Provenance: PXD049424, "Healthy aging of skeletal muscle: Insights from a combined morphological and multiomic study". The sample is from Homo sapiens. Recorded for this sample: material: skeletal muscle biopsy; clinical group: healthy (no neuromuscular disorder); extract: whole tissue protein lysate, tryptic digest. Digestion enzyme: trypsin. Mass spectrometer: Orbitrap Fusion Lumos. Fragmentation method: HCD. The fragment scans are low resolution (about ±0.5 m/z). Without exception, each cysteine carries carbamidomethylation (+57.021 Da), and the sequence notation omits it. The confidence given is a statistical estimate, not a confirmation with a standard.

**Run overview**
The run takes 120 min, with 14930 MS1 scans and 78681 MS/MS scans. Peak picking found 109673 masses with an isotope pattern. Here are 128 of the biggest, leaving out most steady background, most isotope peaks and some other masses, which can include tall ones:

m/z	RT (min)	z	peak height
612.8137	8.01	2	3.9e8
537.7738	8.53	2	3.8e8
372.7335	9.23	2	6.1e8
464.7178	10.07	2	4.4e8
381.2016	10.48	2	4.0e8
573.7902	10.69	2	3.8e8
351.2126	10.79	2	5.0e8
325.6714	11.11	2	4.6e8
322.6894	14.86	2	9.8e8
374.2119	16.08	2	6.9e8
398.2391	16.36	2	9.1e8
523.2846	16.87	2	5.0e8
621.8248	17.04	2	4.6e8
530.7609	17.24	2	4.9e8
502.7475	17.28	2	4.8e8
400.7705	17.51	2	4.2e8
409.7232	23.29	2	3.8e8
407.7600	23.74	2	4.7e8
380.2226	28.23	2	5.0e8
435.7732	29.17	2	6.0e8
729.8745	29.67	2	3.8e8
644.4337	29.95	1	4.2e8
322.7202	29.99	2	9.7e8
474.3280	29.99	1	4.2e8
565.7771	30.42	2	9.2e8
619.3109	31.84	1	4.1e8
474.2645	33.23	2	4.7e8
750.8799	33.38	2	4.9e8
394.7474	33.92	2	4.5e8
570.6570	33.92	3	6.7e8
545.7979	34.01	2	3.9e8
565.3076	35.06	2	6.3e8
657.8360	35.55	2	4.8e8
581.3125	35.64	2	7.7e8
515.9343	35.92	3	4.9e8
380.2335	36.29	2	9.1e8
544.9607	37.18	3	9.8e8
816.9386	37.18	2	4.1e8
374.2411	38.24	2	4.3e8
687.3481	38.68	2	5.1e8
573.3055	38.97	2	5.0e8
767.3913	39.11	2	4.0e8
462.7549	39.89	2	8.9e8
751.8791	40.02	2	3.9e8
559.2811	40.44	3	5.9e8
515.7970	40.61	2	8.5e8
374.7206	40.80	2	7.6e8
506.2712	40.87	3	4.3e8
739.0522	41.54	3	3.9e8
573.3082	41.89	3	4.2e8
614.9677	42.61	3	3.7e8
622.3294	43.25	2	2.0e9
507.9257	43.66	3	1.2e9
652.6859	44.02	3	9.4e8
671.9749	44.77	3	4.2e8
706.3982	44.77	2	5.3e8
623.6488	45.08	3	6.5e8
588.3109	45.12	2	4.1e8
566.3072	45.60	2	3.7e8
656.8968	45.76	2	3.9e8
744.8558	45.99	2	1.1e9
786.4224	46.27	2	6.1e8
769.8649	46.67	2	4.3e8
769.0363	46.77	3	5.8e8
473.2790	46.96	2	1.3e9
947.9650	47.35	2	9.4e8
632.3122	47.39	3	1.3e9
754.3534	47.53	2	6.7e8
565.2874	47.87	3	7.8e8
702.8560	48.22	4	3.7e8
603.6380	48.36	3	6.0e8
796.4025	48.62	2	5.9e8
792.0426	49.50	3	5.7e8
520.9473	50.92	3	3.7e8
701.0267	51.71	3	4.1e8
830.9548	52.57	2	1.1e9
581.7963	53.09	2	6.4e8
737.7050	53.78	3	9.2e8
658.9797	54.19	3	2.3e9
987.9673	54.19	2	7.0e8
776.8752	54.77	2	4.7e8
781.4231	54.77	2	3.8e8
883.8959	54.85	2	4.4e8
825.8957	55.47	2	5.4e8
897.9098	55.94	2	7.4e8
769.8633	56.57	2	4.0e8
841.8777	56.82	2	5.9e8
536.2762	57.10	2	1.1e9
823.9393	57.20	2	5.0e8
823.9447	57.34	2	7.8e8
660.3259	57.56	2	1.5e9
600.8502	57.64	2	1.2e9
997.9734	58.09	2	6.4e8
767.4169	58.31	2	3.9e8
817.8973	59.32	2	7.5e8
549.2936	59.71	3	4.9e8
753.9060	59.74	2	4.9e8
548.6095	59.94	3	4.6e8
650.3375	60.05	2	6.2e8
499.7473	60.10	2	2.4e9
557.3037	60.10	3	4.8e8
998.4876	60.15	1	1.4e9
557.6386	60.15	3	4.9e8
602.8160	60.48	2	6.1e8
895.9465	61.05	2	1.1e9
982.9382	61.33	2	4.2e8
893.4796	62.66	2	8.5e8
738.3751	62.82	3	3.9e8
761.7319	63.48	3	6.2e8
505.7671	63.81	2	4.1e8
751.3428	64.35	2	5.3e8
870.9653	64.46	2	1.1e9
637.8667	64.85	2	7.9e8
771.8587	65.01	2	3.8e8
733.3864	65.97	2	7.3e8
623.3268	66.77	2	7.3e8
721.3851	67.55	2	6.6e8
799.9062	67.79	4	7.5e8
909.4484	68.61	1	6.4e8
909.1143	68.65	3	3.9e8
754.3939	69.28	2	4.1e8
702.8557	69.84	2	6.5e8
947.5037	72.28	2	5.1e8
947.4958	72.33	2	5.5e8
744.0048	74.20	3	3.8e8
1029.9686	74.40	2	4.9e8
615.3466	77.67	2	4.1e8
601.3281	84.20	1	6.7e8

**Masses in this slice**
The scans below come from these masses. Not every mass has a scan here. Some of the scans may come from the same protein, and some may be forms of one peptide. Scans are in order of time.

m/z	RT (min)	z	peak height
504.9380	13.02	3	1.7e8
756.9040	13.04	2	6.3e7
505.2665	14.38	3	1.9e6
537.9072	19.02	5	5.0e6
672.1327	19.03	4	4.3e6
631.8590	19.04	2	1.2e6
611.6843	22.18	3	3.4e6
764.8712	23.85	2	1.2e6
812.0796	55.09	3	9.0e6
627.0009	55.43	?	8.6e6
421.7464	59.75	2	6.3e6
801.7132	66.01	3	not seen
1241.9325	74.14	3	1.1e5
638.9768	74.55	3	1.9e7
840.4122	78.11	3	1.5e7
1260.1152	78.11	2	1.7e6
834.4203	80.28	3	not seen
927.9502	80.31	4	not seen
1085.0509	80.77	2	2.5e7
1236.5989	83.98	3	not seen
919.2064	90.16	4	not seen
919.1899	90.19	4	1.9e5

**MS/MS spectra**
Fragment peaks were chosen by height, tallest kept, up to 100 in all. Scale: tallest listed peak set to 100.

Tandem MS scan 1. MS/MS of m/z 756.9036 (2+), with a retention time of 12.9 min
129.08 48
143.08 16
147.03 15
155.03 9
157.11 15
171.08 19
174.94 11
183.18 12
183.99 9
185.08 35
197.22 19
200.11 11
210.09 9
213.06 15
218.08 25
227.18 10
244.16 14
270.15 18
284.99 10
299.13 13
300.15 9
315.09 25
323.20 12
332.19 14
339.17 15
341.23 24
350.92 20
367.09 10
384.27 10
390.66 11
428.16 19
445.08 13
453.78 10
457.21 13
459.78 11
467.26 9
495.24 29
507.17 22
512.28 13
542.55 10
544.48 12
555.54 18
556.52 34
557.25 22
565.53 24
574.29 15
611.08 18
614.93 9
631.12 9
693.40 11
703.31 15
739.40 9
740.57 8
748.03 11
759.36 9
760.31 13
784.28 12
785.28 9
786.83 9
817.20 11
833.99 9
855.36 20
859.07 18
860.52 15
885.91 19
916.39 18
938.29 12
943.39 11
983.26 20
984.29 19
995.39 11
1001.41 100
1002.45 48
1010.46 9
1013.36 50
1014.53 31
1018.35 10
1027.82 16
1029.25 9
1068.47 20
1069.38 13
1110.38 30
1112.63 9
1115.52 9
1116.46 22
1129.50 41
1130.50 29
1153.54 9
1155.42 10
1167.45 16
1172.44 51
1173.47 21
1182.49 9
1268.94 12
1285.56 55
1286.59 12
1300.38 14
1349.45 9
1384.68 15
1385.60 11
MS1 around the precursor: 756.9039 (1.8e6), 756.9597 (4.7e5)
Assignments:
129.08	y1-H2O
147.03	y1
200.11	a2 or y2-H2O
210.09	b2-H2O
218.08	y2
315.09	y3-NH3
323.20	b3-H2O
332.19	y3
341.23	b3
428.16	y4-NH3
445.08	y4
495.24	b5-NH3
512.28	b5
557.25	y5-NH3
574.29	y5
703.31	y6
748.03	p-H2O 2+
817.20	y7
1001.41	y9
1002.45	y9 isotope
1068.47	b10
1069.38	b10 isotope
1115.52	y10
1155.42	y11-NH3
1172.44	y11
1173.47	y11 isotope
1285.56	y12
1286.59	y12 isotope
1384.68	y13
1385.60	y13 isotope
Call: KVLGNPSNEELNAK (99%)
Protein: Myosin light chain 1/3, skeletal muscle isoform (MYL1, P05976)

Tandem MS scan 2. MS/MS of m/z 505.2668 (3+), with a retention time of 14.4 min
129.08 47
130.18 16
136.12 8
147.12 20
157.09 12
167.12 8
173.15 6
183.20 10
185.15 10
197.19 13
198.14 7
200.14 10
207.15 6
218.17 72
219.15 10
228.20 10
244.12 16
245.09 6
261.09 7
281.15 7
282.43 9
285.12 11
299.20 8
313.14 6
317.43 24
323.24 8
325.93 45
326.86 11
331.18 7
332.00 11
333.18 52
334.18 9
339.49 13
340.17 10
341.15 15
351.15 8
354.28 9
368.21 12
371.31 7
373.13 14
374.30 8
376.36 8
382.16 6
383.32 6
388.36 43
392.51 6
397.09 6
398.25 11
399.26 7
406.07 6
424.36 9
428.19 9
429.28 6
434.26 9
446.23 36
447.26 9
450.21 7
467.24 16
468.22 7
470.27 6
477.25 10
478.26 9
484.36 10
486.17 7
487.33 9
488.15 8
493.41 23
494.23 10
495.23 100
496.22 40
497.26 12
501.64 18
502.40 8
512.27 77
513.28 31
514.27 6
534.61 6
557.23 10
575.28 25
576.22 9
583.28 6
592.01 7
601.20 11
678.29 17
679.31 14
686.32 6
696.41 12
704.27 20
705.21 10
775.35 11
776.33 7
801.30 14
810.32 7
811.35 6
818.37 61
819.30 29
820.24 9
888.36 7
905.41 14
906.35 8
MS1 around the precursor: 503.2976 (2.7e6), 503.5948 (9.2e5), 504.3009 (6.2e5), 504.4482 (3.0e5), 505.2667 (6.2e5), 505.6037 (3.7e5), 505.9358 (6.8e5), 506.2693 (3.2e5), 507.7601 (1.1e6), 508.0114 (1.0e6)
Compared with scan 1, the neutral mass is about 0.99 Da heavier. The peaks in common include scan 1's b3, b5, y1 and y2.
Assignments:
129.08	y1-H2O
147.12	y1
167.12	y3 2+
200.14	a2 or y2-H2O
218.17	y2
228.20	b2
323.24	b3-H2O
333.18	y3
341.15	b3
398.25	b4
428.19	y4-H2O
446.23	y4
447.26	y4 isotope
470.27	b9 2+
495.23	b5-NH3
496.22	b5-NH3 isotope
501.64	y9 2+
512.27	b5
513.28	b5 isotope
557.23	y5-H2O
575.28	y5
576.22	y5 isotope
686.32	y6-H2O
696.41	b7
704.27	y6
705.21	y6 isotope
818.37	y7
819.30	y7 isotope
888.36	y8-NH3
905.41	y8
906.35	y8 isotope
Call: KVLGNPSNEELN(deam)AK (99%)
Protein: Myosin light chain 1/3, skeletal muscle isoform (MYL1, P05976)

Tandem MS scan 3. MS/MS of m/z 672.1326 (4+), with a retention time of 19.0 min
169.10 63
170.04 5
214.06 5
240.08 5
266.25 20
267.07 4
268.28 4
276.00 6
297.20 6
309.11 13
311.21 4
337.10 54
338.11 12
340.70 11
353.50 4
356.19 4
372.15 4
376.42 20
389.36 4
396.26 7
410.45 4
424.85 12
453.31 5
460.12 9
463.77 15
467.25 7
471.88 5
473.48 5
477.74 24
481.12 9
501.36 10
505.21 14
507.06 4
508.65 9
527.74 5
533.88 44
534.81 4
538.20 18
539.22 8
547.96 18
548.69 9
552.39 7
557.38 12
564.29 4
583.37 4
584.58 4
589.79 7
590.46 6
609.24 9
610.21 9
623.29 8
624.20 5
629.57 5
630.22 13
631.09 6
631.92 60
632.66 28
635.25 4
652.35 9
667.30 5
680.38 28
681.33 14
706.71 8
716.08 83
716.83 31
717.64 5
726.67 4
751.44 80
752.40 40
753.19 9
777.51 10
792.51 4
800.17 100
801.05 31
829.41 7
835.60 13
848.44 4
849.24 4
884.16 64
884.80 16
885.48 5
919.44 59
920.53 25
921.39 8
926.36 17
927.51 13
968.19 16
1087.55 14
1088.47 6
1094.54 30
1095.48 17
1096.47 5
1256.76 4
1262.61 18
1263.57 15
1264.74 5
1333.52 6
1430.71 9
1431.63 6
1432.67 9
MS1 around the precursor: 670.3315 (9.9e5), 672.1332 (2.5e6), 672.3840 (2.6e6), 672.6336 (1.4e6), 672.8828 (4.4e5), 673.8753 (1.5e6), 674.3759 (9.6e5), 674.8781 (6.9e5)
Assignments:
276.00	y2
297.20	a3
340.70	b8 2+
376.42	b9 2+
396.26	b4
424.85	b10 2+
460.12	b11 2+
463.77	y8 2+
467.25	b5
477.74	y14 3+
501.36	y15 3+
508.65	b12 2+
533.88	y16 3+
538.20	b6
539.22	b6 isotope
547.96	y10 2+
557.38	y17 3+
583.37	y11 2+
609.24	b7
630.22	y5
631.09	y5 isotope
631.92	y12 2+
652.35	a8
680.38	b8
681.33	b8 isotope
716.08	y14 2+
716.83	y23 3+
751.44	y15 2+ or b9
800.17	y16 2+
829.41	y7
835.60	y17 2+
848.44	b10
884.16	y18 2+
919.44	b11 or y19 2+
926.36	y8
968.19	y20 2+
1087.55	b13
1088.47	b13 isotope
1094.54	y10
1095.48	y10 isotope
1262.61	y12
1263.57	y12 isotope
1333.52	y13
1430.71	y14
1431.63	y14 isotope
Call: KPVAAAAAAPAPAPAPAPAPAPAKPKEEK (99%)
Protein: Myosin light chain 1/3, skeletal muscle isoform (MYL1, P05976)

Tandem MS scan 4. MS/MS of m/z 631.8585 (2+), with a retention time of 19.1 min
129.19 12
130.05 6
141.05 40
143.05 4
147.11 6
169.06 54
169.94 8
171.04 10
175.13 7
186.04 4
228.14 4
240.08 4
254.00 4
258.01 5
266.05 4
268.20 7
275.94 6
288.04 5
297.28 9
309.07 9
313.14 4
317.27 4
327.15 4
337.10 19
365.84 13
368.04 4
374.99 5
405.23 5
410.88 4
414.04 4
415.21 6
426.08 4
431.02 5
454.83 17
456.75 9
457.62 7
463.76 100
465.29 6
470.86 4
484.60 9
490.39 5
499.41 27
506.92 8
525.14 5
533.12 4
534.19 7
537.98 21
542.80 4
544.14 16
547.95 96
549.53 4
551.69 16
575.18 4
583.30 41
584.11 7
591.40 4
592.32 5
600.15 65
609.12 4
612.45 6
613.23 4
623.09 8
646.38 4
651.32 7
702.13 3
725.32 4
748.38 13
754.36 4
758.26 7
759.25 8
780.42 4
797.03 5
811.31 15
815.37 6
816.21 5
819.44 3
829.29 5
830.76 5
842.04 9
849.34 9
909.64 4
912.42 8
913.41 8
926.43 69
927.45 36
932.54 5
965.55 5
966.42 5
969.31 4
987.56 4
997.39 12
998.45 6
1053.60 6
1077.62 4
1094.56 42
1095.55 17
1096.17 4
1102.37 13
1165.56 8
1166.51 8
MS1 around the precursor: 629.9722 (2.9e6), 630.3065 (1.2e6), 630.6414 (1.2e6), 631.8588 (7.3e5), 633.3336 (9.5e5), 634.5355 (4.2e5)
Compared with scan 3, this peptide measures about 1422.80 Da lighter. The two peak together, so the shorter may have broken off the longer in the ion source. The peaks in common include that scan's y8, y8 2+, y10, y10 2+ and y11 2+.
Assignments:
141.05	a2
147.11	y1
169.06	b2
266.05	b3
309.07	a4
337.10	b4
365.84	b8 2+
405.23	y3
415.21	y7 2+
454.83	y8-H2O 2+
463.76	y8 2+
499.41	y9 2+
547.95	y10 2+
583.30	y11 2+
811.31	y7-H2O
926.43	y8
927.45	y8 isotope
987.56	b10
997.39	y9
998.45	y9 isotope
1077.62	y10-NH3
1094.56	y10
1095.55	y10 isotope
1165.56	y11
1166.51	y11 isotope
Call: PAPAPAKPKEEK (99%)
Protein: Myosin light chain 1/3, skeletal muscle isoform (MYL1, P05976)

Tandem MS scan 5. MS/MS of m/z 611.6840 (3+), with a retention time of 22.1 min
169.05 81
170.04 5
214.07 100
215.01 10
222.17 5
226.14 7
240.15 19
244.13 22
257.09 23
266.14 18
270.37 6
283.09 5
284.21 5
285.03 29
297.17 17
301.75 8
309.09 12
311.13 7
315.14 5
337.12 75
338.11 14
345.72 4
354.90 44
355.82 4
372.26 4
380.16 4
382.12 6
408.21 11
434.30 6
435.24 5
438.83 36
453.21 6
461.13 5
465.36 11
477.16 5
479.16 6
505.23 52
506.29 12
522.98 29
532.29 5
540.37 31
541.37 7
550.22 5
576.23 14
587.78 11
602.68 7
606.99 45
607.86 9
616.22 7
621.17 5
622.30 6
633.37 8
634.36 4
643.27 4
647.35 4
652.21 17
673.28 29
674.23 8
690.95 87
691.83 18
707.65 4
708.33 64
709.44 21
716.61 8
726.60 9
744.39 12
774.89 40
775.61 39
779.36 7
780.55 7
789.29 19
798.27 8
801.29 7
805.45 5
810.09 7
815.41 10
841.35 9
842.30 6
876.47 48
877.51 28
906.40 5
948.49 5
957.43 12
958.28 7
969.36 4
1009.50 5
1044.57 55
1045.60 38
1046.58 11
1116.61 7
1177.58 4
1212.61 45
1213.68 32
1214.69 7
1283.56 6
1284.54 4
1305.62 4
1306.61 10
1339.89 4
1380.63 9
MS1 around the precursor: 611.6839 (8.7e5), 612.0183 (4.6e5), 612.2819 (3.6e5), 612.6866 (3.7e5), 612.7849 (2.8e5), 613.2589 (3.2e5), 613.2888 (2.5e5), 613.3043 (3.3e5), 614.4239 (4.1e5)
Assignments:
214.07	b3
222.17	y4 2+
226.14	y2-H2O
244.13	y2
257.09	a4
285.03	b4
354.90	y7 2+
372.26	y3
382.12	b5
438.83	y9 2+
453.21	b6
479.16	b12 2+
522.98	y11 2+
532.29	b7-H2O
540.37	y5
541.37	y5 isotope
550.22	b7
606.99	y13 2+
647.35	b16 2+
690.95	y15 2+
708.33	y7
709.44	y7 isotope
726.60	y16 2+
774.89	y17 2+
779.36	y8
789.29	b10
876.47	y9
877.51	y9 isotope
957.43	b12
958.28	b12 isotope
1044.57	y11
1045.60	y11 isotope
1212.61	y13
1213.68	y13 isotope
1380.63	y15
Call: AAAAPAPAPAPAPAPAPAKPK (99%)
Protein: Myosin light chain 1/3, skeletal muscle isoform (MYL1, P05976)

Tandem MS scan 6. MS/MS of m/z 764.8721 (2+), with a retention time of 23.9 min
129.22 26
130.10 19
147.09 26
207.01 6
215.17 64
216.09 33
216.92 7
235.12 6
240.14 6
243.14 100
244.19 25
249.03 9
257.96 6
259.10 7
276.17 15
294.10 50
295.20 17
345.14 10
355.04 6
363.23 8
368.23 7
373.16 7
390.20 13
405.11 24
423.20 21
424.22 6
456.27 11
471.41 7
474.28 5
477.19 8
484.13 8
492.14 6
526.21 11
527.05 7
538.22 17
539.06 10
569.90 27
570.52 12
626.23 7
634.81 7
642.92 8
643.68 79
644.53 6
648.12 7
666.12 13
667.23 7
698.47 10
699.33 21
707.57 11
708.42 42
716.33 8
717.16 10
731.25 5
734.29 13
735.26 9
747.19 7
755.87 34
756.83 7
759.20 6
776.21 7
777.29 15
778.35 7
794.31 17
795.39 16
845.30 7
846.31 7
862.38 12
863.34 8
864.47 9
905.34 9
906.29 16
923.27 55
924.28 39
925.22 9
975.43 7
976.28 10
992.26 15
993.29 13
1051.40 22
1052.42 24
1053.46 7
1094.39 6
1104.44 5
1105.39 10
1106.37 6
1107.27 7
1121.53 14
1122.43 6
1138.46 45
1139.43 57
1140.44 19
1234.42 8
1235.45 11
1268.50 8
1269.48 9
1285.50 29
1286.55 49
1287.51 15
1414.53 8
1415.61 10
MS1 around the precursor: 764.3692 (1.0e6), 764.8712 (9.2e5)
Assignments:
147.09	y1
215.17	a2
243.14	b2
276.17	y2-H2O
294.10	y2
390.20	b3
405.11	y3-H2O
423.20	y3
424.22	y3 isotope
477.19	b4
526.21	y8 2+
538.22	y4
569.90	y9 2+
643.68	y10 2+
666.12	y5
667.23	y5 isotope
716.33	b6-H2O
734.29	b6
776.21	y6-H2O
777.29	y6-NH3
778.35	y6-NH3 isotope
794.31	y6
845.30	b7-NH3
862.38	b7
863.34	b7 isotope
905.34	y7-H2O
906.29	y7-NH3
923.27	y7
924.28	y7 isotope
1051.40	y8
1105.39	b9
1106.37	b9 isotope
1138.46	y9
1234.42	b10
1268.50	y10-NH3
1285.50	y10
1414.53	y11
Call: IEFSKEQQDEFK selected as M+1 (95%)
Protein: Myosin light chain 1/3, skeletal muscle isoform (MYL1, P05976)

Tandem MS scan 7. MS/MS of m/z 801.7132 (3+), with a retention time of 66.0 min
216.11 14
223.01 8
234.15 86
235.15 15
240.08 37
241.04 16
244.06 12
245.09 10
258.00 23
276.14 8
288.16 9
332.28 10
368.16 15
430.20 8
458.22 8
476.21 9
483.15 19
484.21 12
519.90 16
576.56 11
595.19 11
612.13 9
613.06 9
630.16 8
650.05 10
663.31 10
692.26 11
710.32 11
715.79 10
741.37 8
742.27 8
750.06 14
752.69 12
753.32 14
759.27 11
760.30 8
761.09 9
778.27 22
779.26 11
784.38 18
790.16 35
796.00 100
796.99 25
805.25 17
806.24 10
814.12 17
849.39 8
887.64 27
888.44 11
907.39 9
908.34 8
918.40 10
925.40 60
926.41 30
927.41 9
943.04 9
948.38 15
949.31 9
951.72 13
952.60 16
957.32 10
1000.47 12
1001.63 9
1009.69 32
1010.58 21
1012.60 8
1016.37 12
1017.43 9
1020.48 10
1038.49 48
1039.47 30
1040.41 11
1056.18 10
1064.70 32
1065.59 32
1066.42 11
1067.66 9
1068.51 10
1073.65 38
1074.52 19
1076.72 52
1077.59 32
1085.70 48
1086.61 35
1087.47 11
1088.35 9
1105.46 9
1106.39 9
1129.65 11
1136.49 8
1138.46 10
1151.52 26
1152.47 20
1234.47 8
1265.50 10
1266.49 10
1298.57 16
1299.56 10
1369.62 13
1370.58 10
Assignments:
216.11	y2-H2O
234.15	y2
240.08	b2-H2O
258.00	b2
332.28	y6 2+
483.15	b4-H2O
519.90	y9 2+
576.56	y10 2+
612.13	b5-H2O
630.16	b5
650.05	y11 2+
663.31	y6
750.06	y13 2+
759.27	b6-H2O
778.27	y7
779.26	y7 isotope
796.00	p-H2O 3+
814.12	y14 2+
887.64	y15 2+
907.39	y8-H2O
925.40	y8
926.41	y8 isotope
1009.69	y17 2+
1016.37	b8-H2O
1017.43	b8-H2O isotope
1020.48	y9-H2O
1038.49	y9
1039.47	y9 isotope
1073.65	y18 2+
1076.72	b18-H2O 2+
1085.70	b18 2+
1105.46	b9
1151.52	y10
1152.47	y10 isotope
1234.47	b10-H2O
1298.57	y11
1299.56	y11 isotope
1369.62	y12
1370.58	y12 isotope
Call: EQQDEFKEAFLLFDRTGDSK (90%)
Protein: Myosin light chain 1/3, skeletal muscle isoform (MYL1, P05976)

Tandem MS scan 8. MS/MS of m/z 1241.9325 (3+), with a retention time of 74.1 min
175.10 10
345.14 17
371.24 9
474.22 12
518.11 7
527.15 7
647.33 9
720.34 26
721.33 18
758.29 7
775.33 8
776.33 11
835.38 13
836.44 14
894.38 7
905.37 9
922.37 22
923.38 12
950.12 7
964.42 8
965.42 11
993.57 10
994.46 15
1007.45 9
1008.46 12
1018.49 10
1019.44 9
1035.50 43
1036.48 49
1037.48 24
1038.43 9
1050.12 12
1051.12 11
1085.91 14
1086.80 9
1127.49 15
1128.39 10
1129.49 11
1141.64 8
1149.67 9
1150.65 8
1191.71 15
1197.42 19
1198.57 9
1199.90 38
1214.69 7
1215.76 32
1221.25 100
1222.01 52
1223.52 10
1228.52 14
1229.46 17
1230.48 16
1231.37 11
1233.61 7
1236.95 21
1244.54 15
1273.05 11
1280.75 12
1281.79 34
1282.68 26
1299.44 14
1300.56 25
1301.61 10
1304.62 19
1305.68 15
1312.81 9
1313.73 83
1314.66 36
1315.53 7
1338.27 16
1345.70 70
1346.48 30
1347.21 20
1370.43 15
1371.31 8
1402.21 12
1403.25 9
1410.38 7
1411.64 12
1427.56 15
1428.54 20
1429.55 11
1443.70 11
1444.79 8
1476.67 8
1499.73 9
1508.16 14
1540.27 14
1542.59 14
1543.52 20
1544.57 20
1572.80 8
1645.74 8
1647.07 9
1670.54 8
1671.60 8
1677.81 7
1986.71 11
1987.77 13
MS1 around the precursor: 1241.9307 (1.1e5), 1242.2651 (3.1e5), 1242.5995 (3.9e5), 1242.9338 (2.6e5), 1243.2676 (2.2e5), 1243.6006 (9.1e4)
Assignments:
175.10	y1
345.14	y3
371.24	b3
474.22	y4
647.33	b5
720.34	y6
758.29	b6-NH3
775.33	b6
835.38	y7
894.38	a7
905.37	b7-NH3
922.37	b7
923.38	b7 isotope
950.12	y16 2+
964.42	y8
993.57	y17 2+
1018.49	b8-NH3 or b17-H2O 2+
1035.50	b8
1050.12	y18 2+
1085.91	y19 2+
1127.49	y9
1128.39	y9 isotope
1149.67	y20 2+
1223.52	y21 2+
1228.52	y10
1299.44	y11 or b22 2+
1427.56	y12
1542.59	y13
1670.54	y14
1671.60	y14 isotope
Call: KIEFEQFLPM(ox)M(ox)QAISNNKDQATYEDFVEGLR (99%)
Protein: Myosin light chain 1/3, skeletal muscle isoform (MYL1, P05976)

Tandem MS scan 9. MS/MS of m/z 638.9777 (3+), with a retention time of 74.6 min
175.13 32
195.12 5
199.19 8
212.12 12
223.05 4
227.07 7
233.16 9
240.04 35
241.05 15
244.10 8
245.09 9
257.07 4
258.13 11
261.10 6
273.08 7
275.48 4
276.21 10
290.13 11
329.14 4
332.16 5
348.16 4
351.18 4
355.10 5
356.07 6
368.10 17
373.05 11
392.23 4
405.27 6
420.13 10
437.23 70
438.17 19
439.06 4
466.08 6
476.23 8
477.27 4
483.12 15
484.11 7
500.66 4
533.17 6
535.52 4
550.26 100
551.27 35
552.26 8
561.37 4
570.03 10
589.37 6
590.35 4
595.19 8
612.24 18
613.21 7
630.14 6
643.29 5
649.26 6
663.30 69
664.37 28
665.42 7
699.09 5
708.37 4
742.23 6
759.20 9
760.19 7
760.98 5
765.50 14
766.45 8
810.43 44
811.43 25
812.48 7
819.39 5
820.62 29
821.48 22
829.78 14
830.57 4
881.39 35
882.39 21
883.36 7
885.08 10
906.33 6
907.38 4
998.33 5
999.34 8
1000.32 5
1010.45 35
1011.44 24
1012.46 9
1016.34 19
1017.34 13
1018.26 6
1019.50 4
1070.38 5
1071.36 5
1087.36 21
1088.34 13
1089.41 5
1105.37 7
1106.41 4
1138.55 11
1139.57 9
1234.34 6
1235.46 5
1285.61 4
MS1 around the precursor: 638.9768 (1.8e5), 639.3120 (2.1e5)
Against scan 7, the neutral mass is about 488.21 Da lighter. Shared peaks include scan 7's b2, b5 and b9. Moved by the same mass: that scan's y6 to 175.13 (y1 here), y7 to 290.13 (y2 here), y8 to 437.23 (y3 here), y9 to 550.26 (y4 here), y10 to 663.30 (y5 here).
Assignments:
175.13	y1
240.04	b2-H2O
258.13	b2
273.08	y2-NH3
290.13	y2
332.16	y5 2+
368.10	b3-H2O
420.13	y3-NH3
437.23	y3
438.17	y3 isotope
483.12	b4-H2O
550.26	y4
551.27	y4 isotope
570.03	y9 2+
612.24	b5-H2O
630.14	b5
643.29	y10 2+
663.30	y5
664.37	y5 isotope
759.20	b6-H2O
765.50	y12 2+
810.43	y6
811.43	y6 isotope
820.62	y13-H2O 2+
829.78	y13 2+
881.39	y7
882.39	y7 isotope
1010.45	y8
1011.44	y8 isotope
1105.37	b9
1106.41	b9 isotope
1138.55	y9
1139.57	y9 isotope
1285.61	y10
Call: EQQDEFKEAFLLFDR (99%)
Protein: Myosin light chain 1/3, skeletal muscle isoform (MYL1, P05976)

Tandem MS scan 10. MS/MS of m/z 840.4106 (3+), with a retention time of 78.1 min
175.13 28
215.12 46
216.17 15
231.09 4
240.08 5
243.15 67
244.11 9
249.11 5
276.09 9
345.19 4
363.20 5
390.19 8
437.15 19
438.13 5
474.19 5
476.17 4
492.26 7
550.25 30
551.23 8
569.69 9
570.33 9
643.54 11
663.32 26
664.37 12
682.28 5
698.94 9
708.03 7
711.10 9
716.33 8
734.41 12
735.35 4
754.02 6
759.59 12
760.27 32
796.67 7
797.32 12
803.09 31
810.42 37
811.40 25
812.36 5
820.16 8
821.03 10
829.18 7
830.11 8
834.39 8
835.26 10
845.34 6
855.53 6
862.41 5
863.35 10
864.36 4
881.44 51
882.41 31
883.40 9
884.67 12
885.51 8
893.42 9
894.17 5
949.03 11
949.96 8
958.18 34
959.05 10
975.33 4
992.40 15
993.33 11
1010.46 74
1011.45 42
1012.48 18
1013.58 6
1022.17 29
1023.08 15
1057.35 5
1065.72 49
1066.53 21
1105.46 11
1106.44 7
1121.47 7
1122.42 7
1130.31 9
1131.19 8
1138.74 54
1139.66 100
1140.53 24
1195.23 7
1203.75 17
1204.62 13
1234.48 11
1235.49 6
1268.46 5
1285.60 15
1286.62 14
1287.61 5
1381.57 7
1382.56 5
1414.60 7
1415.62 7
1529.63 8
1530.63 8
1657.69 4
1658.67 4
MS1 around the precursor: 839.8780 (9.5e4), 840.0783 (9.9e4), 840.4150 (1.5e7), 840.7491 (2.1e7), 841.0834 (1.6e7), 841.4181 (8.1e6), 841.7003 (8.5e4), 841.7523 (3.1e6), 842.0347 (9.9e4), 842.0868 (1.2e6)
Relative to scan 9, the neutral mass is about 604.30 Da heavier. Shared peaks include that scan's y4, y5, y6, y7, y8, y9 2+, y10 and y10 2+. Moved by the same mass: scan 9's b2 to 862.41 (b7 here), b5 to 1234.48 (b10 here).
Assignments:
175.13	y1
215.12	a2
243.15	b2
276.09	y4 2+
390.19	b3
437.15	y3
438.13	y3 isotope
550.25	y4
551.23	y4 isotope
569.69	y9 2+
643.54	y10 2+
663.32	y5
664.37	y5 isotope
698.94	y11-H2O 2+
708.03	y11 2+
716.33	b6-H2O
734.41	b6
735.35	b6 isotope
803.09	y19 3+
810.42	y6
811.40	y6 isotope
845.34	b7-NH3
855.53	b14 2+
862.41	b7
863.35	y7-H2O
864.36	y7-H2O isotope
881.44	y7
882.41	y7 isotope
893.42	y14 2+
949.03	y15-H2O 2+
958.18	y15 2+
992.40	y8-H2O
993.33	y8-H2O isotope
1010.46	y8
1011.45	y8 isotope
1022.17	y16 2+
1065.72	y17 2+
1105.46	b9
1106.44	b9 isotope
1121.47	y9-NH3
1138.74	y9 or y18 2+
1203.75	y19 2+
1234.48	b10
1235.49	b10 isotope
1285.60	y10
1286.62	y10 isotope
1381.57	b11
1382.56	b11 isotope
1414.60	y11
1415.62	y11 isotope
1529.63	y12
1530.63	y12 isotope
1657.69	y13
1658.67	y13 isotope
Call: IEFSKEQQDEFKEAFLLFDR (90%)
Protein: Myosin light chain 1/3, skeletal muscle isoform (MYL1, P05976)

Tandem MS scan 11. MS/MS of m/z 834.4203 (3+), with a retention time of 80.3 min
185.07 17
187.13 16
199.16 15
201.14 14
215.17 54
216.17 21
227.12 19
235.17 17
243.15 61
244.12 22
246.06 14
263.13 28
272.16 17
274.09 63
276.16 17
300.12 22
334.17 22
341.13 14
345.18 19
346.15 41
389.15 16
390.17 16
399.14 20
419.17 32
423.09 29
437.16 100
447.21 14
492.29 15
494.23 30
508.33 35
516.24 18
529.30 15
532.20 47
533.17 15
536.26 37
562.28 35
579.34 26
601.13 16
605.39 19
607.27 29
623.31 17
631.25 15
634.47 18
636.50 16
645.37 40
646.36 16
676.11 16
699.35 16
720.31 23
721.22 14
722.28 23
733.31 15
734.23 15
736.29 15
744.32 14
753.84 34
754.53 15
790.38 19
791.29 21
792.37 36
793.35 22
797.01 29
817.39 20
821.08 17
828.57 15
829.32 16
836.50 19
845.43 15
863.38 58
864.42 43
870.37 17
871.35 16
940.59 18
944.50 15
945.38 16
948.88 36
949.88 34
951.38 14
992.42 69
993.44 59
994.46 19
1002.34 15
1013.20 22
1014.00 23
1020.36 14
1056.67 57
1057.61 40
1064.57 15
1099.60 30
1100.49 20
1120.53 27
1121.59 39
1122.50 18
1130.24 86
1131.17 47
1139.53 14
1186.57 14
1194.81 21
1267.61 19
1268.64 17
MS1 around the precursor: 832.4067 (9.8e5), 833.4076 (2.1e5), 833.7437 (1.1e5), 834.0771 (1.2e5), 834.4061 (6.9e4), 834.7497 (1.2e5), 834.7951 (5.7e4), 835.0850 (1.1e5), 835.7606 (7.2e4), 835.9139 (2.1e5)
Assignments: no ion series assigned
Call: unidentified

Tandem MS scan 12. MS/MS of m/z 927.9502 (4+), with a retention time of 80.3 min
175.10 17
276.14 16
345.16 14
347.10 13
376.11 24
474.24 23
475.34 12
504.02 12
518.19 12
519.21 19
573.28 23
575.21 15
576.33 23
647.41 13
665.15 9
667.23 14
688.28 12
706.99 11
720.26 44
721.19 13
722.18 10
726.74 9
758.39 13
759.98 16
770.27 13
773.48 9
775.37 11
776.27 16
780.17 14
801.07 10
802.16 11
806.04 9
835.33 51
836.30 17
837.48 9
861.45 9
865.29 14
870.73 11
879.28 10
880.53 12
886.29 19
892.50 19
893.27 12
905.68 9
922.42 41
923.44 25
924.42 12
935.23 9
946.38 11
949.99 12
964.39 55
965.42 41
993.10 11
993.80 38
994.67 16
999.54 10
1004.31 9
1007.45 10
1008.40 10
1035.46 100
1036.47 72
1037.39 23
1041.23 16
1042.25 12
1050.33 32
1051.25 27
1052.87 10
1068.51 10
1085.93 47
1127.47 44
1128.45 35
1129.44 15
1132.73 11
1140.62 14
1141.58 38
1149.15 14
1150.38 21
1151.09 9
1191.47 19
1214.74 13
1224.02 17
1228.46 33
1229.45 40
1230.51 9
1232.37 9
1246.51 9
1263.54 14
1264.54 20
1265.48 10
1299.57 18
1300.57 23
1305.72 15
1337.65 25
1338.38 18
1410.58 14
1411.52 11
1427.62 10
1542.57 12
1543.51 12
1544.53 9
Assignments:
175.10	y1
345.16	y3
474.24	y4
518.19	b4
573.28	y5
647.41	b5
720.26	y6
721.19	y6 isotope
775.37	b6
835.33	y7
836.30	y7 isotope
905.68	b15 2+
922.42	b7
923.44	b7 isotope
946.38	y8-H2O
949.99	y16 2+
964.39	y8
965.42	y8 isotope
993.80	y17 2+
1007.45	a8
1035.46	b8
1036.47	b8 isotope
1050.33	y18 2+
1085.93	y19 2+
1127.47	y9
1128.45	y9 isotope
1228.46	y10
1246.51	b10-NH3
1263.54	b10
1299.57	y11
1410.58	b11
1411.52	b11 isotope
1427.62	y12
1542.57	y13
1543.51	y13 isotope
Call: KIEFEQFLPMM(ox)QAISNNKDQATYEDFVEGLR selected as M+1 (35%); or KIEFEQFLPMM(ox)QAISNN(deam)KDQATYEDFVEGLR (15%); or KIEFEQFLPMM(ox)QAISN(deam)NKDQATYEDFVEGLR (15%); or KIEFEQFLPMM(ox)Q(deam)AISNNKDQATYEDFVEGLR (10%)
Protein: Myosin light chain 1/3, skeletal muscle isoform (MYL1, P05976), if the peptide is right

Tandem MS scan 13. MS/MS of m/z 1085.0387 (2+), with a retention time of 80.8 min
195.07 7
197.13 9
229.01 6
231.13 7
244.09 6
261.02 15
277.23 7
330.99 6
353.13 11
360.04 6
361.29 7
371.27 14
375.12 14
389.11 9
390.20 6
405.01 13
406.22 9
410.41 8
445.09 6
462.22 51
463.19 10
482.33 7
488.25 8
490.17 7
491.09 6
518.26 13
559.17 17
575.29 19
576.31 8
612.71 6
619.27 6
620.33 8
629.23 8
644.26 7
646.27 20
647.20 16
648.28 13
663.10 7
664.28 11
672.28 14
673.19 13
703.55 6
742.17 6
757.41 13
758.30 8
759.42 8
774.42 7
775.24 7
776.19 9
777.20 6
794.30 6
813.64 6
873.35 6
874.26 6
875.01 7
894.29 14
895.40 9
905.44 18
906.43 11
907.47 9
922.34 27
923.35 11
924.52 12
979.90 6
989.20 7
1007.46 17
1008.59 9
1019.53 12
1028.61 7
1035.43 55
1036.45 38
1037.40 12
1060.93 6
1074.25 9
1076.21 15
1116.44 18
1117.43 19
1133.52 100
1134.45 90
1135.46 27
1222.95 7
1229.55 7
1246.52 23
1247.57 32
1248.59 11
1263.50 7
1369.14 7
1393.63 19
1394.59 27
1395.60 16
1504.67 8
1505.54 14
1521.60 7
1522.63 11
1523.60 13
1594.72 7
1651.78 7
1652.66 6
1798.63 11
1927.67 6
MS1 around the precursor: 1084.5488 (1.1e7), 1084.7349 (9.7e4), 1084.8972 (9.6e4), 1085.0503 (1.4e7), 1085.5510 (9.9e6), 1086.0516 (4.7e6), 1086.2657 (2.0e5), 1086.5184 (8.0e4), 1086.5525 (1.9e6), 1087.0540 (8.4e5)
Assignments:
244.09	y2-NH3
261.02	y2
353.13	b3-H2O
371.27	b3
375.12	y3
445.09	y4-NH3
462.22	y4
463.19	y4 isotope
490.17	a4
518.26	b4
575.29	y5
576.31	y5 isotope
619.27	a5
646.27	y6
757.41	b6-H2O
905.44	b7-NH3
922.34	b7
923.35	b7 isotope
1007.46	a8
1035.43	b8
1036.45	b8 isotope
1037.40	y9
1076.21	p-H2O 2+
1116.44	y10-H2O
1117.43	y10-NH3
1134.45	y10
1135.46	y10 isotope
1229.55	y11-H2O
1246.52	b10-NH3
1247.57	y11
1248.59	y11 isotope
1263.50	b10
1394.59	y12 or b11
1504.67	y13-H2O
1505.54	b12-H2O or y13-NH3
1522.63	y13
1523.60	b12
1594.72	b13
1651.78	y14
1652.66	y14 isotope
1798.63	y15
1927.67	y16
Call: KIEFEQFLPMMQ(deam)AISNNK (45%); or KIEFEQ(deam)FLPMMQAISNNK (25%)
The site of the modification is ambiguous.
Protein: Myosin light chain 1/3, skeletal muscle isoform (MYL1, P05976), if the peptide is right

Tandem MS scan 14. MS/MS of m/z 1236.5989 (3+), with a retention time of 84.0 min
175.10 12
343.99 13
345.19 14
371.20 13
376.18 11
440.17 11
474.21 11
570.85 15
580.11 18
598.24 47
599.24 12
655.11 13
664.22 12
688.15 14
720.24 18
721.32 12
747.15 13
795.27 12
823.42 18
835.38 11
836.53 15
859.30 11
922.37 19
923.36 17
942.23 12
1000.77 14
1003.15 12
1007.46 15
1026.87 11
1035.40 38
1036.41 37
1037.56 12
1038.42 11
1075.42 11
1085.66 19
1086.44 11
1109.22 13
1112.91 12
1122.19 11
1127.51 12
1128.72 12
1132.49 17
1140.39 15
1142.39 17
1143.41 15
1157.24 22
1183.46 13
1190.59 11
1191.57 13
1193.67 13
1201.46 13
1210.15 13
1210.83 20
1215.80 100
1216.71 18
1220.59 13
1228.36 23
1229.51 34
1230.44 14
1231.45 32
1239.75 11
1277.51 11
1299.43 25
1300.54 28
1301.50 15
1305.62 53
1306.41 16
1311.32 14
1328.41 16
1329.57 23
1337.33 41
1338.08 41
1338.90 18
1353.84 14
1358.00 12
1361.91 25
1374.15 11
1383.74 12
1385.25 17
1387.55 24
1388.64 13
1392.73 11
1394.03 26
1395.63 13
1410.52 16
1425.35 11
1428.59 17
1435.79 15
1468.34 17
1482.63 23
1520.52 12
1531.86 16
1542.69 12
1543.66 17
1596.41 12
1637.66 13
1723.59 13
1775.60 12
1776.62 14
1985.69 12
Compared with scan 8, the neutral mass is about 16.00 Da lighter. Recurring here: scan 8's y3, y4, y6, y7, y9, y10, y13 and y19 2+.
Assignments:
175.10	y1
345.19	y3
371.20	b3
474.21	y4
720.24	y6
835.38	y7
922.37	b7
1007.46	a8
1035.40	b8
1085.66	y19 2+
1127.51	y9
1132.49	b9
1228.36	y10
1231.45	b21-H2O 2+
1299.43	y11
1337.33	y23 2+
1394.03	y24 2+
1410.52	b11
1542.69	y13
1985.69	y17
Call: KIEFEQFLPM(ox)MQAISNNKDQATYEDFVEGLR (50%); or KIEFEQFLPMM(ox)QAISNNKDQATYEDFVEGLR (45%)
The site of the modification is ambiguous.
Protein: Myosin light chain 1/3, skeletal muscle isoform (MYL1, P05976)

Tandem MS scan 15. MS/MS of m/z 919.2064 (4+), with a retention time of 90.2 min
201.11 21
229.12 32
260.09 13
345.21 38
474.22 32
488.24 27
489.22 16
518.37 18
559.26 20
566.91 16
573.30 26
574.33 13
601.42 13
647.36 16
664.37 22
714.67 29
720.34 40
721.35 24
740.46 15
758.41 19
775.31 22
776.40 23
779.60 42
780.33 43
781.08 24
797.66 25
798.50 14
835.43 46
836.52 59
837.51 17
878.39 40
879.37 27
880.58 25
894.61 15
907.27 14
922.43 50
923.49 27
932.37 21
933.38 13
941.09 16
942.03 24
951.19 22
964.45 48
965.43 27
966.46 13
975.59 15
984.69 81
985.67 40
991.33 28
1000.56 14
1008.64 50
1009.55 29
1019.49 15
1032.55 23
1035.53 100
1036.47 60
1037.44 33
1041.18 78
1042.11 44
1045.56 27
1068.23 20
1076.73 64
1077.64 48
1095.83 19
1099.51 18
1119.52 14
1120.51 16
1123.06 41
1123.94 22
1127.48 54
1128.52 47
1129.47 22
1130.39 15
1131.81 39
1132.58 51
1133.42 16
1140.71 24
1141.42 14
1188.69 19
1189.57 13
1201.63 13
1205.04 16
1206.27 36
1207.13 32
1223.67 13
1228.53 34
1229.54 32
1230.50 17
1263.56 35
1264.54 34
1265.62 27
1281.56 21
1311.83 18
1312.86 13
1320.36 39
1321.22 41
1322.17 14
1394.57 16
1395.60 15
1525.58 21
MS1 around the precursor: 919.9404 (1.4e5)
Relative to scan 8, the neutral mass is about 49.98 Da lighter. The peaks in common include scan 8's b8, y3, y4, y6, y7, y8, y9 and y10.
Assignments:
345.21	y3
474.22	y4
518.37	b4 or b8 2+
566.91	b9 2+
573.30	y5
574.33	y5 isotope
647.36	b5
720.34	y6
721.35	y6 isotope
775.31	b6
797.66	b13 2+
835.43	y7
922.43	b7
923.49	b7 isotope
941.09	y16 2+
964.45	y8
965.43	y8 isotope
975.59	y17-H2O 2+
984.69	y17 2+
1035.53	b8
1036.47	b8 isotope
1041.18	y18 2+
1076.73	y19 2+
1127.48	y9
1128.52	y9 isotope
1132.58	b9
1133.42	b9 isotope
1140.71	y20 2+
1206.27	y21 2+
1223.67	b21 2+
1228.53	y10
1229.54	y10 isotope
1263.56	b10
1264.54	b10 isotope
1281.56	y11-H2O
1320.36	y23 2+
1394.57	b11
1395.60	b11 isotope
Call: KIEFEQFLPMMQAISNNKD(-h2o)QATYEDFVEGLR (75%); or KIEFEQFLPMMQAIS(-h2o)NNKDQATYEDFVEGLR (5%)
The site of the modification is ambiguous.
Protein: Myosin light chain 1/3, skeletal muscle isoform (MYL1, P05976)

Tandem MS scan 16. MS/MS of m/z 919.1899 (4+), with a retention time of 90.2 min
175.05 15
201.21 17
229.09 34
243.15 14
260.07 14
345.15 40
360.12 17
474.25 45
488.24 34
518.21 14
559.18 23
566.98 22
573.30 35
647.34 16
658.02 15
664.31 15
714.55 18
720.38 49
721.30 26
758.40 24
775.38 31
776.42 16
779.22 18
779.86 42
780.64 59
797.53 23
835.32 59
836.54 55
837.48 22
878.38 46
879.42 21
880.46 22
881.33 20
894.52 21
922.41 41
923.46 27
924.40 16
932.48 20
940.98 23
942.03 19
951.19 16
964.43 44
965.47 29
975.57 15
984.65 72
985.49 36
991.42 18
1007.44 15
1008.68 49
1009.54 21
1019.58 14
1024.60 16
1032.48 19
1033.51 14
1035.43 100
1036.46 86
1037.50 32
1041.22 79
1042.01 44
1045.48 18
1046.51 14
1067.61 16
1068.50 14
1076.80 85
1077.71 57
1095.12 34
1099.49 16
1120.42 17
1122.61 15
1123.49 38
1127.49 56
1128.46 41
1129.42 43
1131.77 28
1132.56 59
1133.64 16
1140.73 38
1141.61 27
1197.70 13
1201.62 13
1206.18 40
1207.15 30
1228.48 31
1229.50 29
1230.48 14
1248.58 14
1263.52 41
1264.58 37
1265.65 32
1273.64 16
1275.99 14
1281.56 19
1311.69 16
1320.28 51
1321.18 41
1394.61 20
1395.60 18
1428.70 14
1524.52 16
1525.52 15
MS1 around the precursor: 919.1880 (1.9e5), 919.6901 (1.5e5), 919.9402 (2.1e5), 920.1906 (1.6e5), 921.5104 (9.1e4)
Assignments: no ion series assigned
Call: unknown

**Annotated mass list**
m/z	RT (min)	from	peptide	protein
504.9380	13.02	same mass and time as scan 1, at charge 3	KVLGNPSNEELNAK	MYL1
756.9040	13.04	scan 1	KVLGNPSNEELNAK	MYL1
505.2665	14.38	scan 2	KVLGNPSNEELN(deam)AK	MYL1
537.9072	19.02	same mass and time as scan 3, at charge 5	KPVAAAAAAPAPAPAPAPAPAPAKPKEEK	MYL1
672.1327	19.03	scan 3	KPVAAAAAAPAPAPAPAPAPAPAKPKEEK	MYL1
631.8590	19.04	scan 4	PAPAPAKPKEEK	MYL1
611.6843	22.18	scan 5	AAAAPAPAPAPAPAPAPAKPK	MYL1
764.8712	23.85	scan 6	IEFSKEQQDEFK selected as M+1	MYL1
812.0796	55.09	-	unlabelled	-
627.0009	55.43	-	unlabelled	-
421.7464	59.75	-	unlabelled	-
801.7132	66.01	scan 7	EQQDEFKEAFLLFDRTGDSK	MYL1
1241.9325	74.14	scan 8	KIEFEQFLPM(ox)M(ox)QAISNNKDQATYEDFVEGLR	MYL1
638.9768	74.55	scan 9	EQQDEFKEAFLLFDR	MYL1
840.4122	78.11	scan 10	IEFSKEQQDEFKEAFLLFDR	MYL1
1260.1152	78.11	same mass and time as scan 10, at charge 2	IEFSKEQQDEFKEAFLLFDR	MYL1
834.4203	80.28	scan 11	unlabelled	-
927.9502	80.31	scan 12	KIEFEQFLPMM(ox)QAISNNKDQATYEDFVEGLR selected as M+1 (only a guess)	MYL1, if the peptide is right
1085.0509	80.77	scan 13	KIEFEQFLPMMQ(deam)AISNNK (only a guess)	MYL1, if the peptide is right
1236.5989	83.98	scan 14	KIEFEQFLPM(ox)MQAISNNKDQATYEDFVEGLR (site uncertain)	MYL1
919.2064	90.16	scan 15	KIEFEQFLPMMQAISNNKD(-h2o)QATYEDFVEGLR (site uncertain)	MYL1
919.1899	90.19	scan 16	unlabelled	-

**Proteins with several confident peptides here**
- Scans 1, 2, 3, 4, 5, 6, 7, 8, 9, 10, 14 and 15: 9 peptides of Myosin light chain 1/3, skeletal muscle isoform (MYL1, P05976). These scans cover residues 9-37, 45-69 and 93-137 of its 194 residues. Scans 12 and 13 may belong here too.